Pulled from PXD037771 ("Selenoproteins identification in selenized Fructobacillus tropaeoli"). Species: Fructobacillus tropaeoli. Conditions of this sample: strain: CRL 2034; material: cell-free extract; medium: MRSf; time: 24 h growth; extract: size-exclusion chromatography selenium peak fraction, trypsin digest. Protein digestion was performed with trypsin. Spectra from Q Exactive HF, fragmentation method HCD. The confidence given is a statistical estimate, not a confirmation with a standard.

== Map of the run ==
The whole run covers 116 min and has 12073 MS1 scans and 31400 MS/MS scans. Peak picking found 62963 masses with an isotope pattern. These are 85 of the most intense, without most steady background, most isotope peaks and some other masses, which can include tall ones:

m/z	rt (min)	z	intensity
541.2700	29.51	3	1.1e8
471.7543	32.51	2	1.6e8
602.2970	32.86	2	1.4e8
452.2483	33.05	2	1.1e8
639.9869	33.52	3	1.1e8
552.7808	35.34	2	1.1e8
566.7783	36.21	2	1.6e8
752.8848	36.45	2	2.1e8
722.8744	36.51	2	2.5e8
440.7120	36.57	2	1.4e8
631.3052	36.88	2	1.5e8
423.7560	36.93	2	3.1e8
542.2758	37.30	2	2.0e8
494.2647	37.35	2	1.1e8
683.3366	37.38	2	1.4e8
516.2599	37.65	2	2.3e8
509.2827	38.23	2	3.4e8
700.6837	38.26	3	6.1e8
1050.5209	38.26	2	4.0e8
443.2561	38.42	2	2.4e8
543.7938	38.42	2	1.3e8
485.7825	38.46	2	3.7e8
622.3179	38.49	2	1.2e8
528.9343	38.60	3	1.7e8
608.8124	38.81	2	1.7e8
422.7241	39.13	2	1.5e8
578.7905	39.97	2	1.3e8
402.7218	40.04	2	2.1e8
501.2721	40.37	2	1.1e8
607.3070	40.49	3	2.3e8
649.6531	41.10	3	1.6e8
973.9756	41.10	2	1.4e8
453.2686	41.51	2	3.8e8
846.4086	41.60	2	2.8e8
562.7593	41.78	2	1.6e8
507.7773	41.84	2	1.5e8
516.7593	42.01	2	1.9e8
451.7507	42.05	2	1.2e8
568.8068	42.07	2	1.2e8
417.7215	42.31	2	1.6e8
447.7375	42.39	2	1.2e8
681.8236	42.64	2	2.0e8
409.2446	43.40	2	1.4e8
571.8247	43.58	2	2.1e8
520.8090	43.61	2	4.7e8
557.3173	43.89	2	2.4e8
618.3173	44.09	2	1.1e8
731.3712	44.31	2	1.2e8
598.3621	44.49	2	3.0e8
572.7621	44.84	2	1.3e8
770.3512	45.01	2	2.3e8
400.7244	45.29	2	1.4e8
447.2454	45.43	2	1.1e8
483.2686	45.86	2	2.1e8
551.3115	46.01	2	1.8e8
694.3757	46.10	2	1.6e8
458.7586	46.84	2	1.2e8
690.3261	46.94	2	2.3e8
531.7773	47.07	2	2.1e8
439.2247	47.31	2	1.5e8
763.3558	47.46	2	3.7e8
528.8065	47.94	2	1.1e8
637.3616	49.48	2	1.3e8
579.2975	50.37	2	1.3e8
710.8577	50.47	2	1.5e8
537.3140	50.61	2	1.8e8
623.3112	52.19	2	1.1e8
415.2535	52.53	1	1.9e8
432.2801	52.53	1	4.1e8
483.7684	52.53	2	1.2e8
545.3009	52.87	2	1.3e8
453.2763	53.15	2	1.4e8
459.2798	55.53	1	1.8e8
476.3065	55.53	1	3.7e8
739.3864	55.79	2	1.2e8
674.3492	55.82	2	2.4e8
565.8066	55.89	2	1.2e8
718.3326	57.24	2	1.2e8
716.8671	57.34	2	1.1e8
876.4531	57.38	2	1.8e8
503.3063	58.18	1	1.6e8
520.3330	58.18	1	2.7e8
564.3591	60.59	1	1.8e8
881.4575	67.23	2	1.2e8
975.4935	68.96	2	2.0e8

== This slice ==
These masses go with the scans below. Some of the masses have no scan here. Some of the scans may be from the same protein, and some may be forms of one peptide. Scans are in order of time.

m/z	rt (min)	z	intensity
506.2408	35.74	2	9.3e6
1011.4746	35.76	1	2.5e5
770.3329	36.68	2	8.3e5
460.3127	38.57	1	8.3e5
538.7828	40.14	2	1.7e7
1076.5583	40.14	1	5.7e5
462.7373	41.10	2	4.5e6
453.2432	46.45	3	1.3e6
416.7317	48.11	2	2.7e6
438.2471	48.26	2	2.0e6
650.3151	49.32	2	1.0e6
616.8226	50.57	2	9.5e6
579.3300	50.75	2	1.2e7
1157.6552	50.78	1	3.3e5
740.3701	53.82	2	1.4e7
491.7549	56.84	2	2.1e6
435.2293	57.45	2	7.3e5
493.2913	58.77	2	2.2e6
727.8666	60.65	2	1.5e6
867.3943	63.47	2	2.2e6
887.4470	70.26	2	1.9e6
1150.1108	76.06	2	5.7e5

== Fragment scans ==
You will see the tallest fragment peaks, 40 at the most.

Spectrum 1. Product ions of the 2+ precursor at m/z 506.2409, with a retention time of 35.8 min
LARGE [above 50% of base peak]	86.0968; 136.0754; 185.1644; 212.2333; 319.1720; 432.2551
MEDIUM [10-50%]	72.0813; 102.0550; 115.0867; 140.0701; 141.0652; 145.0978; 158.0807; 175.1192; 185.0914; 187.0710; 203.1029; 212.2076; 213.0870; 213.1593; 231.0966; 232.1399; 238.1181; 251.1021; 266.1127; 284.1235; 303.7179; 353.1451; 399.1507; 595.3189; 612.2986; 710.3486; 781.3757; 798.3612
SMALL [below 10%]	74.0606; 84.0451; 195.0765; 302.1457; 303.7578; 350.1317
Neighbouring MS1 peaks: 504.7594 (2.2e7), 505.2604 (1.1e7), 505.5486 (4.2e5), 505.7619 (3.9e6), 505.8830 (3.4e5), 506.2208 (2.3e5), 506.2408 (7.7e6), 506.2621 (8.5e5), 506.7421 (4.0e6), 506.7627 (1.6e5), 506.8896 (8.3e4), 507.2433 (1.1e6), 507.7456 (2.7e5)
Assignment: ETADYISGR, 99%
Interpreted peaks: 175.1192 y1 | 232.1399 y2 | 319.1720 y3 | 432.2551 y4 | 595.3189 y5 | 710.3486 y6 | 781.3757 y7 | 231.0966 b2 | 302.1457 y3-NH3 | 213.0870 b2-H2O | 284.1235 b3-H2O | 399.1507 b4-H2O | 102.0550 a1 | 203.1029 a2 | 187.0710 internal AD | 350.1317 internal ADY | 74.0606 imm. T | 84.0451 imm. E-H2O | 86.0968 imm. L/I | 136.0754 imm. Y

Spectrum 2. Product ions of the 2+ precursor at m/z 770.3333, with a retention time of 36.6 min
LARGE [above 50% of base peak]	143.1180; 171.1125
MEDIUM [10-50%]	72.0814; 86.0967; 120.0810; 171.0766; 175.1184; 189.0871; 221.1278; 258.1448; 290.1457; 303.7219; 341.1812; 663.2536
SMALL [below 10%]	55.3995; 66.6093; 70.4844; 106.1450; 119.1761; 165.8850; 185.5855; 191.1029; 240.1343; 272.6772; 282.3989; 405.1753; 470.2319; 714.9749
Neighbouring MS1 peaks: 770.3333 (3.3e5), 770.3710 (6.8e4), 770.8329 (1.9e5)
Assignment: AVSTFDQQEEDDR, 99%
Interpreted peaks: 175.1184 y1 | 290.1457 y2 | 405.1753 y3 | 663.2536 y5 | 171.1125 b2 | 258.1448 b3 | 240.1343 b3-H2O | 341.1812 b4-H2O | 143.1180 a2 | 171.0766 internal ST-H2O | 189.0871 internal ST | 72.0814 imm. V | 120.0810 imm. F

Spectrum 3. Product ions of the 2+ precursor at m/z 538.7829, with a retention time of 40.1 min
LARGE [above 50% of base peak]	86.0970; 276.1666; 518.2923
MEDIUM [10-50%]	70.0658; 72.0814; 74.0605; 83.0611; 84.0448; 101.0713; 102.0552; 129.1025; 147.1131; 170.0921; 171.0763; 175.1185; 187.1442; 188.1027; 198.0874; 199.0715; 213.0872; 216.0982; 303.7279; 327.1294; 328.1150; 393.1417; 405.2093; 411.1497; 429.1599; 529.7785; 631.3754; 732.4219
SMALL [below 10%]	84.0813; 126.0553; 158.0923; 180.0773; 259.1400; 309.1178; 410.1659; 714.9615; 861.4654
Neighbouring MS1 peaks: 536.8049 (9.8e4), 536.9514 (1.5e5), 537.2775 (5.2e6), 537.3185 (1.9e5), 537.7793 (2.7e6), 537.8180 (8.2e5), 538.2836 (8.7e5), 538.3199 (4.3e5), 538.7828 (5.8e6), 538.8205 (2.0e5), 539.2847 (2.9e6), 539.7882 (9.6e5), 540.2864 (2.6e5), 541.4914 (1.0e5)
Assignment: QSETILETR, 99%
Interpreted peaks: 175.1185 y1 | 276.1666 y2 | 405.2093 y3 | 518.2923 y4 | 631.3754 y5 | 732.4219 y6 | 861.4654 y7 | 216.0982 b2 | 158.0923 y1-NH3 | 259.1400 y2-NH3 | 198.0874 b2-H2O | 199.0715 b2-NH3 | 327.1294 b3-H2O | 328.1150 b3-NH3 | 429.1599 b4-NH3 | 101.0713 a1 | 188.1027 a2 | 529.7785 precursor-H2O²⁺ | 74.0605 imm. T | 84.0448 imm. E-H2O | 86.0970 imm. L/I | 102.0552 imm. E

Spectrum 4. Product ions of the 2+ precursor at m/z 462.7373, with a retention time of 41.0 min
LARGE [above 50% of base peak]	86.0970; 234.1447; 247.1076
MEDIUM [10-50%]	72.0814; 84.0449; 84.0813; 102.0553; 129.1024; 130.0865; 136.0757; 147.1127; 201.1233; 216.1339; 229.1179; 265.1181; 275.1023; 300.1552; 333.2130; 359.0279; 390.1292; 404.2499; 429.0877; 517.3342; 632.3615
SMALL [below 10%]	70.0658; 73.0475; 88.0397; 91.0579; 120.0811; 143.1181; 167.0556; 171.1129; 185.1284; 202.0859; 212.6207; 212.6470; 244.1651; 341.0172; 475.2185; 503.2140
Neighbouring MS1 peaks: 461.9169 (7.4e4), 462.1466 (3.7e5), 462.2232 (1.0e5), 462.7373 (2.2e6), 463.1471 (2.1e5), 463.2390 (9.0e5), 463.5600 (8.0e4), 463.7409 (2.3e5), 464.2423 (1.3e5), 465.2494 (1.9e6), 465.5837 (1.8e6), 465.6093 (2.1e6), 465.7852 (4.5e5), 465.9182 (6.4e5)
Assignment: EYDLAVSK, 98%
Interpreted peaks: 147.1127 y1 | 234.1447 y2 | 333.2130 y3 | 404.2499 y4 | 517.3342 y5 | 632.3615 y6 | 129.1024 y1-H2O | 130.0865 y1-NH3 | 216.1339 y2-H2O | 275.1023 b2-H2O | 390.1292 b3-H2O | 503.2140 b4-H2O | 102.0553 a1 | 265.1181 a2 | 143.1181 internal AV-CO | 171.1129 internal AV | 185.1284 internal LA | 201.1233 internal DL-CO | 229.1179 internal DL | 300.1552 internal DLA | 72.0814 imm. V | 84.0449 imm. E-H2O | 84.0813 imm. K-NH3 | 86.0970 imm. L/I | 88.0397 imm. D | 136.0757 imm. Y

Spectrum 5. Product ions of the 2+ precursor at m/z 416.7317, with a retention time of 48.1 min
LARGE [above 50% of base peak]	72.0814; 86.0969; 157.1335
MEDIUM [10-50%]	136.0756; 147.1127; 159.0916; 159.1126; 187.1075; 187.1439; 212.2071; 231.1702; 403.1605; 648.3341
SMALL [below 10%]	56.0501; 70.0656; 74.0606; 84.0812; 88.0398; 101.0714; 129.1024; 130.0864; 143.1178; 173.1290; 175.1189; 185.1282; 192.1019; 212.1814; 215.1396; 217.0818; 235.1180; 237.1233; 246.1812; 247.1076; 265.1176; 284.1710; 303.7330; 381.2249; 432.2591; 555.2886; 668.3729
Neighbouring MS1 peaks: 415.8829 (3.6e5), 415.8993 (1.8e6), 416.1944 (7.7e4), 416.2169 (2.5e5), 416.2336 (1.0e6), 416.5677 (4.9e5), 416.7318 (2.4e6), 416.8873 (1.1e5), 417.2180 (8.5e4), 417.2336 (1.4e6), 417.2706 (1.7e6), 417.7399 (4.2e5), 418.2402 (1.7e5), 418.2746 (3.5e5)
Assignment: ALSEWVK, 95%
Interpreted peaks: 147.1127 y1 | 246.1812 y2 | 432.2591 y3 | 648.3341 y5 | 185.1282 b2 | 129.1024 y1-H2O | 130.0864 y1-NH3 | 157.1335 a2 | 217.0818 internal SE | 403.1605 internal SEW | 72.0814 imm. V | 84.0812 imm. K-NH3 | 86.0969 imm. L/I | 159.0916 imm. W

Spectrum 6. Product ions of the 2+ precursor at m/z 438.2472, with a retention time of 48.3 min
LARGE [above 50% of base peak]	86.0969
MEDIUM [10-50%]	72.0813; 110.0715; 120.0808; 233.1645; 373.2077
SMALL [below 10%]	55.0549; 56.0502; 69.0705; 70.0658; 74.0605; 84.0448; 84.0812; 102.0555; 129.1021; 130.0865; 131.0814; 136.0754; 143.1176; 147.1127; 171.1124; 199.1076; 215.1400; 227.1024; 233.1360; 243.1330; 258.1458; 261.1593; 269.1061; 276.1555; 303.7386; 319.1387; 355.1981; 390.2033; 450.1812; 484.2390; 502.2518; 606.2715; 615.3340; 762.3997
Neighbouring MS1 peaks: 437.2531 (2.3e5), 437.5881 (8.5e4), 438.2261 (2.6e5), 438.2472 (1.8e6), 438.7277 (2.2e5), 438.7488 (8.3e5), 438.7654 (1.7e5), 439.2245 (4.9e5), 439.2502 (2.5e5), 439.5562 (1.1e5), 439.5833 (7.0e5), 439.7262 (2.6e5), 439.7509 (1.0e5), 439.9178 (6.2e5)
Assignment: IFLEPEK, 99%
Interpreted peaks: 147.1127 y1 | 276.1555 y2 | 373.2077 y3 | 502.2518 y4 | 615.3340 y5 | 762.3997 y6 | 261.1593 b2 | 129.1021 y1-H2O | 130.0865 y1-NH3 | 258.1458 y2-H2O | 355.1981 y3-H2O | 484.2390 y4-H2O | 233.1645 a2 | 199.1076 internal EP-CO | 215.1400 internal LE-CO | 227.1024 internal EP | 243.1330 internal LE | 390.2033 internal FLE | 70.0658 imm. P | 84.0448 imm. E-H2O | 84.0812 imm. K-NH3 | 86.0969 imm. L/I | 102.0555 imm. E | 120.0808 imm. F

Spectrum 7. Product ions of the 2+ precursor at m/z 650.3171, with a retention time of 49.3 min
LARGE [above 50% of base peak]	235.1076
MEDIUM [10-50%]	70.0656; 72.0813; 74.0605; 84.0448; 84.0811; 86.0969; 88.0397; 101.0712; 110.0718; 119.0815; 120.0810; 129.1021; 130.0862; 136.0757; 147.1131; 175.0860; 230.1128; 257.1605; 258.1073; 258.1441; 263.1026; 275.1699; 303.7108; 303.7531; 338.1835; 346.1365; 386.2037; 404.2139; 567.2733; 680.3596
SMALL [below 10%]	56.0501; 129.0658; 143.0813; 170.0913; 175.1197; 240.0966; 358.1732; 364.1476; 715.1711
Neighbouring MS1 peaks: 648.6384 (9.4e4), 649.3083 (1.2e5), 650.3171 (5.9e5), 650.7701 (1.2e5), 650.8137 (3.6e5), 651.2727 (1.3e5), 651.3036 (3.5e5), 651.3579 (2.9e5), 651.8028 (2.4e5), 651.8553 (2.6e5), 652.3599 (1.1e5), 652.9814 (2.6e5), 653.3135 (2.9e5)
Assignment: DFTQQLYEQK, 95%
Interpreted peaks: 147.1131 y1 | 275.1699 y2 | 404.2139 y3 | 567.2733 y4 | 680.3596 y5 | 263.1026 b2 | 364.1476 b3 | 129.1021 y1-H2O | 130.0862 y1-NH3 | 257.1605 y2-H2O | 258.1441 y2-NH3 | 386.2037 y3-H2O | 346.1365 b3-H2O | 88.0397 a1 | 235.1076 a2 | 230.1128 internal TQ | 240.0966 internal EQ-H2O | 258.1073 internal EQ | 358.1732 internal TQQ | 74.0605 imm. T | 84.0448 imm. E-H2O | 84.0811 imm. K-NH3 | 86.0969 imm. L/I | 101.0712 imm. Q | 120.0810 imm. F | 136.0757 imm. Y

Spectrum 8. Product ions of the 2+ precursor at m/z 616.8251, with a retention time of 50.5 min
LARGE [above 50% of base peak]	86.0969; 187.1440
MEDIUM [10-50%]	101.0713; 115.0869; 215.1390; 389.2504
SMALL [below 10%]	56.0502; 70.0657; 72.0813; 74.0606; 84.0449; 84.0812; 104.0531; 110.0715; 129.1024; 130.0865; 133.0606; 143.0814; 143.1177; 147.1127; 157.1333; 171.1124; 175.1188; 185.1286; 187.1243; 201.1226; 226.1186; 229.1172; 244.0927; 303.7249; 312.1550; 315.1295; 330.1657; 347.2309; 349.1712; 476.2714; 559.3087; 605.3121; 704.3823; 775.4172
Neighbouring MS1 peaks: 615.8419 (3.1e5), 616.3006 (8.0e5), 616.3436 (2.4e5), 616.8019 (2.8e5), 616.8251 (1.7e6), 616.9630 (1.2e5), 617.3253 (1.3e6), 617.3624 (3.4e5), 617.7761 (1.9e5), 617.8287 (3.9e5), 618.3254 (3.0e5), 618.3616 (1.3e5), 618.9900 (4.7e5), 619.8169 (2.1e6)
Assignment: TLDQAVEESLK, 99%
Interpreted peaks: 147.1127 y1 | 347.2309 y3 | 476.2714 y4 | 605.3121 y5 | 704.3823 y6 | 775.4172 y7 | 215.1390 b2 | 330.1657 b3 | 129.1024 y1-H2O | 130.0865 y1-NH3 | 312.1550 b3-H2O | 74.0606 a1 | 187.1440 a2 | 143.1177 internal AV-CO | 171.1124 internal AV | 201.1226 internal SL | 229.1172 internal LD | 244.0927 internal DQ | 315.1295 internal DQA | 72.0813 imm. V | 84.0449 imm. E-H2O | 84.0812 imm. K-NH3 | 86.0969 imm. L/I | 101.0713 imm. Q

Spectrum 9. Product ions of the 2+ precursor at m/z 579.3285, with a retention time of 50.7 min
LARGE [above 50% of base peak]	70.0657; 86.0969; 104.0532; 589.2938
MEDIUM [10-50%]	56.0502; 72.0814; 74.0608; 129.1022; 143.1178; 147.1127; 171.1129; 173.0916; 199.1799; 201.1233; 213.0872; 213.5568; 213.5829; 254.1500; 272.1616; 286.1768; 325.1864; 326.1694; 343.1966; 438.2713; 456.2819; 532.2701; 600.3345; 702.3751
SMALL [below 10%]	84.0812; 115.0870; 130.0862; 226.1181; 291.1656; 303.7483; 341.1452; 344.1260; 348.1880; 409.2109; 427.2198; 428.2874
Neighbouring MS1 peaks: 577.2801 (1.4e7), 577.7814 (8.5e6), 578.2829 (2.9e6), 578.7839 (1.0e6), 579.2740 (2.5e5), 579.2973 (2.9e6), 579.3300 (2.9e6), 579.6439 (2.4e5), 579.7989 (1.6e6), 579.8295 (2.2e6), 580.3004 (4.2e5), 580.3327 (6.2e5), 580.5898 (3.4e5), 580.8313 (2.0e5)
Assignment: GITALIGPSGSGK, 99%
Interpreted peaks: 147.1127 y1 | 291.1656 y3 | 348.1880 y4 | 532.2701 y6 | 589.2938 y7 | 702.3751 y8 | 171.1129 b2 | 272.1616 b3 | 343.1966 b4 | 456.2819 b5 | 129.1022 y1-H2O | 130.0862 y1-NH3 | 254.1500 b3-H2O | 325.1864 b4-H2O | 438.2713 b5-H2O | 143.1178 a2 | 428.2874 a5 | 173.0916 internal TA | 286.1768 internal ITA | 70.0657 imm. P | 74.0608 imm. T | 84.0812 imm. K-NH3 | 86.0969 imm. L/I

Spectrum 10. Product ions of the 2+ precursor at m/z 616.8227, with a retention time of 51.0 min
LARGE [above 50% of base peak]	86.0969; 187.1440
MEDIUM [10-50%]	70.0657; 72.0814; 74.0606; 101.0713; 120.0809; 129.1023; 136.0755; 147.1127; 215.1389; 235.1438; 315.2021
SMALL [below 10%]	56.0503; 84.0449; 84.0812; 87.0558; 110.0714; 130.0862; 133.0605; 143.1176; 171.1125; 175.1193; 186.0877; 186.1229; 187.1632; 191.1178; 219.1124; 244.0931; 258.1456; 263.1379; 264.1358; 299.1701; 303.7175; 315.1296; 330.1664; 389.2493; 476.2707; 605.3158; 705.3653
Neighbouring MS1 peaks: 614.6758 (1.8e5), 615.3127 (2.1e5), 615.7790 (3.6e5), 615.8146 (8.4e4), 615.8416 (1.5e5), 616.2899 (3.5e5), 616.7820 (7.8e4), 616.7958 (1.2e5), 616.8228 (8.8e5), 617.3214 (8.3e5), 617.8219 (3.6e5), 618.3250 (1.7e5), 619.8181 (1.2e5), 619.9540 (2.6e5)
Same precursor as scan 8 and at about the same time. Shared peaks include that scan's b2, b3, y1, y4 and y5.
Assignment: TLDQAVEESLK, 99%
Interpreted peaks: 147.1127 y1 | 476.2707 y4 | 605.3158 y5 | 215.1389 b2 | 330.1664 b3 | 129.1023 y1-H2O | 130.0862 y1-NH3 | 74.0606 a1 | 187.1440 a2 | 143.1176 internal AV-CO | 171.1125 internal AV | 244.0931 internal DQ | 299.1701 internal QAV | 315.1296 internal DQA | 72.0814 imm. V | 84.0449 imm. E-H2O | 84.0812 imm. K-NH3 | 86.0969 imm. L/I | 101.0713 imm. Q

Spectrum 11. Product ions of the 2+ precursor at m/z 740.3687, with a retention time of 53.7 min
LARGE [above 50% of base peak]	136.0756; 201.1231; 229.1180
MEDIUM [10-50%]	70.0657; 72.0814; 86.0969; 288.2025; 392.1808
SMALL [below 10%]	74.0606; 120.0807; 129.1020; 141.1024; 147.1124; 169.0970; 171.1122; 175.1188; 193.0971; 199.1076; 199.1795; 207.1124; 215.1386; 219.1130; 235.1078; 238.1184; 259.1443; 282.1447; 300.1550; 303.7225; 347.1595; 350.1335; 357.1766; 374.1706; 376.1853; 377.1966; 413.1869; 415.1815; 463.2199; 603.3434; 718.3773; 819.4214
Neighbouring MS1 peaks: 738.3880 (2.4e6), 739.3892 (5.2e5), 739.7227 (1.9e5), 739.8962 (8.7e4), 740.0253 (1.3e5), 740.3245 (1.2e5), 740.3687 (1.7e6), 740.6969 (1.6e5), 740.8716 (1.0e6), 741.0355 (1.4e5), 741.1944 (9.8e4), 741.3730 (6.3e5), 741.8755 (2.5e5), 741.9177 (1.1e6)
Assignment: DIYAPTTDTVDLR, 99%
Interpreted peaks: 175.1188 y1 | 288.2025 y2 | 603.3434 y5 | 718.3773 y6 | 819.4214 y7 | 229.1180 b2 | 392.1808 b3 | 463.2199 b4 | 374.1706 b3-H2O | 201.1231 a2 | 141.1024 internal AP-CO | 169.0970 internal AP | 171.1122 internal PT-CO | 199.1076 internal PT | 207.1124 internal YA-CO | 235.1078 internal YA | 282.1447 internal PTT-H2O | 300.1550 internal PTT | 415.1815 internal PTTD | 70.0657 imm. P | 72.0814 imm. V | 74.0606 imm. T | 86.0969 imm. L/I | 136.0756 imm. Y

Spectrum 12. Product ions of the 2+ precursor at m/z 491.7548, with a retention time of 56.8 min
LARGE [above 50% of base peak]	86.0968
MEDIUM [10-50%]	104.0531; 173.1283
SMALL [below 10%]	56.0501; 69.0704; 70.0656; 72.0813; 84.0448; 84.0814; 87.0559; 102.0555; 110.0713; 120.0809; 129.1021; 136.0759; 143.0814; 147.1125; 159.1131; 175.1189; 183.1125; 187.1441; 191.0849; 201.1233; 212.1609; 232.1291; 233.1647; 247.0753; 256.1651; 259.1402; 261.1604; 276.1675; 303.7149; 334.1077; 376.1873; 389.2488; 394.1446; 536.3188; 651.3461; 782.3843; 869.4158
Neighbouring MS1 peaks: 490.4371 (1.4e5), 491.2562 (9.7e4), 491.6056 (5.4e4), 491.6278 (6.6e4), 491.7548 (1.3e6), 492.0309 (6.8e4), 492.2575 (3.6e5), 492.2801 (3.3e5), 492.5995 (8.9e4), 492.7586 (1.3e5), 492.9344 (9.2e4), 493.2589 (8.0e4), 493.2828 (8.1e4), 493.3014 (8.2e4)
Assignment: ISMDFITR, 99%
Interpreted peaks: 175.1189 y1 | 276.1675 y2 | 389.2488 y3 | 536.3188 y4 | 651.3461 y5 | 782.3843 y6 | 869.4158 y7 | 201.1233 b2 | 259.1402 y2-NH3 | 183.1125 b2-H2O | 173.1283 a2 | 233.1647 internal FI-CO | 247.0753 internal MD | 261.1604 internal FI | 334.1077 internal SMD | 376.1873 internal DFI | 394.1446 internal MDF | 86.0968 imm. L/I | 104.0531 imm. M | 120.0809 imm. F

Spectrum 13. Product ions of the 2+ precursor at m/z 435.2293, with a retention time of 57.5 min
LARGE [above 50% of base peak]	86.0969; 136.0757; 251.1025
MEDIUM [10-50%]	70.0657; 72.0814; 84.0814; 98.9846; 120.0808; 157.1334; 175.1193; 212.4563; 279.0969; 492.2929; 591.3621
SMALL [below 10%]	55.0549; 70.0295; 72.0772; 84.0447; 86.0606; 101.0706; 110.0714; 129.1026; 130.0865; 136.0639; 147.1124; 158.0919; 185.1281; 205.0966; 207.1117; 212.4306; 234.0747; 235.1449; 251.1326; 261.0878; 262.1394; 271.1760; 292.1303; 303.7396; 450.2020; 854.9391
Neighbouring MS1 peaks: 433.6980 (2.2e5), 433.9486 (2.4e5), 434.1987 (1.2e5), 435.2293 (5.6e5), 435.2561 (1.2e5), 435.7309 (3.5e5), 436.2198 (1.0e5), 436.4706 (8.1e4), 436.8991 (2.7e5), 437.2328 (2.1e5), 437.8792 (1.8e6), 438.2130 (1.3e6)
Assignment: unassigned

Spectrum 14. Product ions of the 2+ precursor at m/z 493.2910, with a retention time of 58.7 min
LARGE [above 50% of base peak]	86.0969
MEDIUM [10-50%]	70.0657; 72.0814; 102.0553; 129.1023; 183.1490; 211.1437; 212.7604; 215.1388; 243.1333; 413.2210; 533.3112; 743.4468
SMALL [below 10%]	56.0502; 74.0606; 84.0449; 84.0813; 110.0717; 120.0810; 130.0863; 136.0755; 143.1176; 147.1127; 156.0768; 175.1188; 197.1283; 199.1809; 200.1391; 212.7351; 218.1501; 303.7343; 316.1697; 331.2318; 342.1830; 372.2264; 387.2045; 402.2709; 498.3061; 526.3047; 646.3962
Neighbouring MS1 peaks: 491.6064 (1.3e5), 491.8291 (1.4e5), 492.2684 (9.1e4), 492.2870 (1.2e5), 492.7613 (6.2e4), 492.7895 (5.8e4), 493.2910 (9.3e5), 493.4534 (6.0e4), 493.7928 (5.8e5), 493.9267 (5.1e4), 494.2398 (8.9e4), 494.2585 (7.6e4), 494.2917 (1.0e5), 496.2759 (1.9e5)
Assignment: LEPLMALAK, 99%
Interpreted peaks: 147.1127 y1 | 218.1501 y2 | 331.2318 y3 | 402.2709 y4 | 533.3112 y5 | 646.3962 y6 | 743.4468 y7 | 372.2264 y7²⁺ | 243.1333 b2 | 129.1023 y1-H2O | 130.0863 y1-NH3 | 200.1391 y2-H2O | 215.1388 a2 | 183.1490 internal PL-CO | 211.1437 internal PL | 316.1697 internal LMA | 342.1830 internal PLM | 387.2045 internal MALA | 413.2210 internal PLMA | 526.3047 internal PLMAL | 70.0657 imm. P | 84.0449 imm. E-H2O | 84.0813 imm. K-NH3 | 86.0969 imm. L/I | 102.0553 imm. E

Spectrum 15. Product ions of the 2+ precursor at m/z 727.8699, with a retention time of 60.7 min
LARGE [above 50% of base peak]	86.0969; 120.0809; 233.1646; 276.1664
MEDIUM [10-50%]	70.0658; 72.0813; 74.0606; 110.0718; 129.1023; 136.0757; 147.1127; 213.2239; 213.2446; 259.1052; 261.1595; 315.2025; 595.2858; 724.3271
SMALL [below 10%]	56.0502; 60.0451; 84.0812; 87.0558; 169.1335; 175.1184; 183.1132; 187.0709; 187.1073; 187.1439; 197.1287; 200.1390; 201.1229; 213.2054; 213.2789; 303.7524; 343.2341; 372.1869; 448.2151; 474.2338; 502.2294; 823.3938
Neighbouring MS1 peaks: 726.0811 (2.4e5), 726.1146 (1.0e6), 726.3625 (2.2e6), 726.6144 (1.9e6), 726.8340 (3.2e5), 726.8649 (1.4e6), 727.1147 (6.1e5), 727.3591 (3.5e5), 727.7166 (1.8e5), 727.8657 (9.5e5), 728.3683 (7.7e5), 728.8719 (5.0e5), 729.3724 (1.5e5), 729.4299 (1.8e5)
Assignment: FLSGNLVEFGDTR, 99%
Interpreted peaks: 175.1184 y1 | 276.1664 y2 | 448.2151 y4 | 595.2858 y5 | 724.3271 y6 | 823.3938 y7 | 261.1595 b2 | 502.2294 b5-NH3 | 233.1646 a2 | 183.1132 internal LS-H2O | 201.1229 internal LS | 259.1052 internal SGN | 372.1869 internal LSGN | 60.0451 imm. S | 72.0813 imm. V | 74.0606 imm. T | 86.0969 imm. L/I | 87.0558 imm. N | 120.0809 imm. F

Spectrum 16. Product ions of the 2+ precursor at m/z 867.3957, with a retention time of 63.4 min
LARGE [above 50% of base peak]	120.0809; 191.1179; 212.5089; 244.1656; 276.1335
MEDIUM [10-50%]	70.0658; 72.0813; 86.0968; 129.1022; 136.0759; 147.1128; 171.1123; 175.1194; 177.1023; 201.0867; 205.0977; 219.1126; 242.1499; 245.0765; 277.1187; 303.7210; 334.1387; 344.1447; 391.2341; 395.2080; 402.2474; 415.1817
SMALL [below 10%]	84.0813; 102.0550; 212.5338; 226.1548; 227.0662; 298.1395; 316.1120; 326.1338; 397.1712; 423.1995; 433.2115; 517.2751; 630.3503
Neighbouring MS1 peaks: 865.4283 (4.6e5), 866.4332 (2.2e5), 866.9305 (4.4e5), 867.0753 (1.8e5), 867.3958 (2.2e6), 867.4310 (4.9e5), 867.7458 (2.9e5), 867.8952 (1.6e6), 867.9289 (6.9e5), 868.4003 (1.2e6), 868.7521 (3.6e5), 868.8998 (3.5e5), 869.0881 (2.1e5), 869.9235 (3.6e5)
Assignment: AFGFEVNADNDYFPK, 90%
Interpreted peaks: 147.1128 y1 | 244.1656 y2 | 391.2341 y3 | 219.1126 b2 | 276.1335 b3 | 423.1995 b4 | 129.1022 y1-H2O | 226.1548 y2-H2O | 191.1179 a2 | 395.2080 a4 | 177.1023 internal FG-CO | 205.0977 internal FG | 277.1187 internal FE | 334.1387 internal GFE | 70.0658 imm. P | 72.0813 imm. V | 84.0813 imm. K-NH3 | 102.0550 imm. E | 120.0809 imm. F | 136.0759 imm. Y
Apparently also in the isolation window: EDVAEDAVFQIDGGLR, charge 2, m/z 867.42; its peaks: 175.1194 y1 | 245.0765 b2 | 344.1447 b3 | 402.2474 y4 | 415.1817 b4 | 517.2751 y5

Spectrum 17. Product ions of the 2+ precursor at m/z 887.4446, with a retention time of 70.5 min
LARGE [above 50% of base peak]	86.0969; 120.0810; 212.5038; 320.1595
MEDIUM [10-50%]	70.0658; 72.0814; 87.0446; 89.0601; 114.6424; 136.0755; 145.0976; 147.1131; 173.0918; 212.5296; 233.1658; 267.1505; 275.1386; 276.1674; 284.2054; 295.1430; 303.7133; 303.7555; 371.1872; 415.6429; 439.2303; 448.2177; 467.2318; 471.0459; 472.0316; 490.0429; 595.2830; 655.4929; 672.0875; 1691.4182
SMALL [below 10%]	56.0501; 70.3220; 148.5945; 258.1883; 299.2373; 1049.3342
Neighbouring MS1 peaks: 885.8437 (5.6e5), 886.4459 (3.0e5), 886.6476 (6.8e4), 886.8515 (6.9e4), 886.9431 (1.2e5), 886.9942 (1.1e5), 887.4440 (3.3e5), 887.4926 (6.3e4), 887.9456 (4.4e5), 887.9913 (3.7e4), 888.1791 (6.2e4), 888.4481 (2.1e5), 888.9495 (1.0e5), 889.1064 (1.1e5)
Relative to scan 15, the neutral mass is about 319.15 Da heavier. The peaks in common include scan 15's y2, y4 and y5.
Assignment: TAFFLSGNLVEFGDTR, 90%
Interpreted peaks: 276.1674 y2 | 448.2177 y4 | 595.2830 y5 | 173.0918 b2 | 320.1595 b3 | 467.2318 b4 | 145.0976 a2 | 267.1505 internal FF-CO | 295.1430 internal FF | 72.0814 imm. V | 86.0969 imm. L/I | 120.0810 imm. F

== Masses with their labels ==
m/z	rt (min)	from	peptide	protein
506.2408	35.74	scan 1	ETADYISGR	Phosphate ABC transporter ATP-binding protein (A0A3F3HDN4)
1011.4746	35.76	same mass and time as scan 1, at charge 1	ETADYISGR	Phosphate ABC transporter ATP-binding protein (A0A3F3HDN4)
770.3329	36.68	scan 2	AVSTFDQQEEDDR	Na+/H+ antiporter (A0A3F3GYC4)
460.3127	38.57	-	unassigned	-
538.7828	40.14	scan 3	QSETILETR	Phosphate ABC transporter ATP-binding protein (A0A3F3HDN4)
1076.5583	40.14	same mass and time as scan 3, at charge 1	QSETILETR	Phosphate ABC transporter ATP-binding protein (A0A3F3HDN4)
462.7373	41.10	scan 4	EYDLAVSK	Fructosamine-3-kinase (FN3K) (A0ABM9MP75)
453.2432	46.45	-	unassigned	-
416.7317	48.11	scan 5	ALSEWVK	Fructosamine-3-kinase (FN3K) (A0ABM9MP75)
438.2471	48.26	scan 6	IFLEPEK	Phosphate ABC transporter ATP-binding protein (A0A3F3HDN4)
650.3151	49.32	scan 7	DFTQQLYEQK	Na+/H+ antiporter (A0A3F3GYC4)
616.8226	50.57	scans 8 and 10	TLDQAVEESLK	Phosphate ABC transporter ATP-binding protein (A0A3F3HDN4)
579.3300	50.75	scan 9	GITALIGPSGSGK	Phosphate ABC transporter ATP-binding protein (A0A3F3HDN4)
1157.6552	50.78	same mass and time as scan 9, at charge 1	GITALIGPSGSGK	Phosphate ABC transporter ATP-binding protein (A0A3F3HDN4)
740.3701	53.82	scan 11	DIYAPTTDTVDLR	Phosphate ABC transporter ATP-binding protein (A0A3F3HDN4)
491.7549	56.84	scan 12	ISMDFITR	Fructosamine-3-kinase (FN3K) (A0ABM9MP75)
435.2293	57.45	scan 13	unassigned	-
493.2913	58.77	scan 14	LEPLMALAK	Fructosamine-3-kinase (FN3K) (A0ABM9MP75)
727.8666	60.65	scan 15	FLSGNLVEFGDTR	Phosphate ABC transporter ATP-binding protein (A0A3F3HDN4)
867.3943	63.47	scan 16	AFGFEVNADNDYFPK	Fructosamine-3-kinase (FN3K) (A0ABM9MP75)
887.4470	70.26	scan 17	TAFFLSGNLVEFGDTR	Phosphate ABC transporter ATP-binding protein (A0A3F3HDN4)
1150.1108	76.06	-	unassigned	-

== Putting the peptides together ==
- Scans 1, 3, 6, 8, 9, 10, 11, 15 and 17: 8 peptides of Phosphate ABC transporter ATP-binding protein (FTRO_0013600, A0A3F3HDN4). These scans cover residues 4-12, 35-47, 76-88, 123-133, 220-235, 237-243 and 245-253 of its 255 residues.
- Scans 2 and 7: 2 peptides of Na+/H+ antiporter (FTRO_0022160, A0A3F3GYC4). These scans cover residues 635-647 and 662-671 of its 699 residues.
- Scans 4, 5, 12, 14 and 16: 5 peptides of Fructosamine-3-kinase (FN3K) (R53137_KAKDMLNK_00269, A0ABM9MP75). These scans cover residues 8-15, 67-73, 118-132, 149-157 and 221-228 of its 285 residues.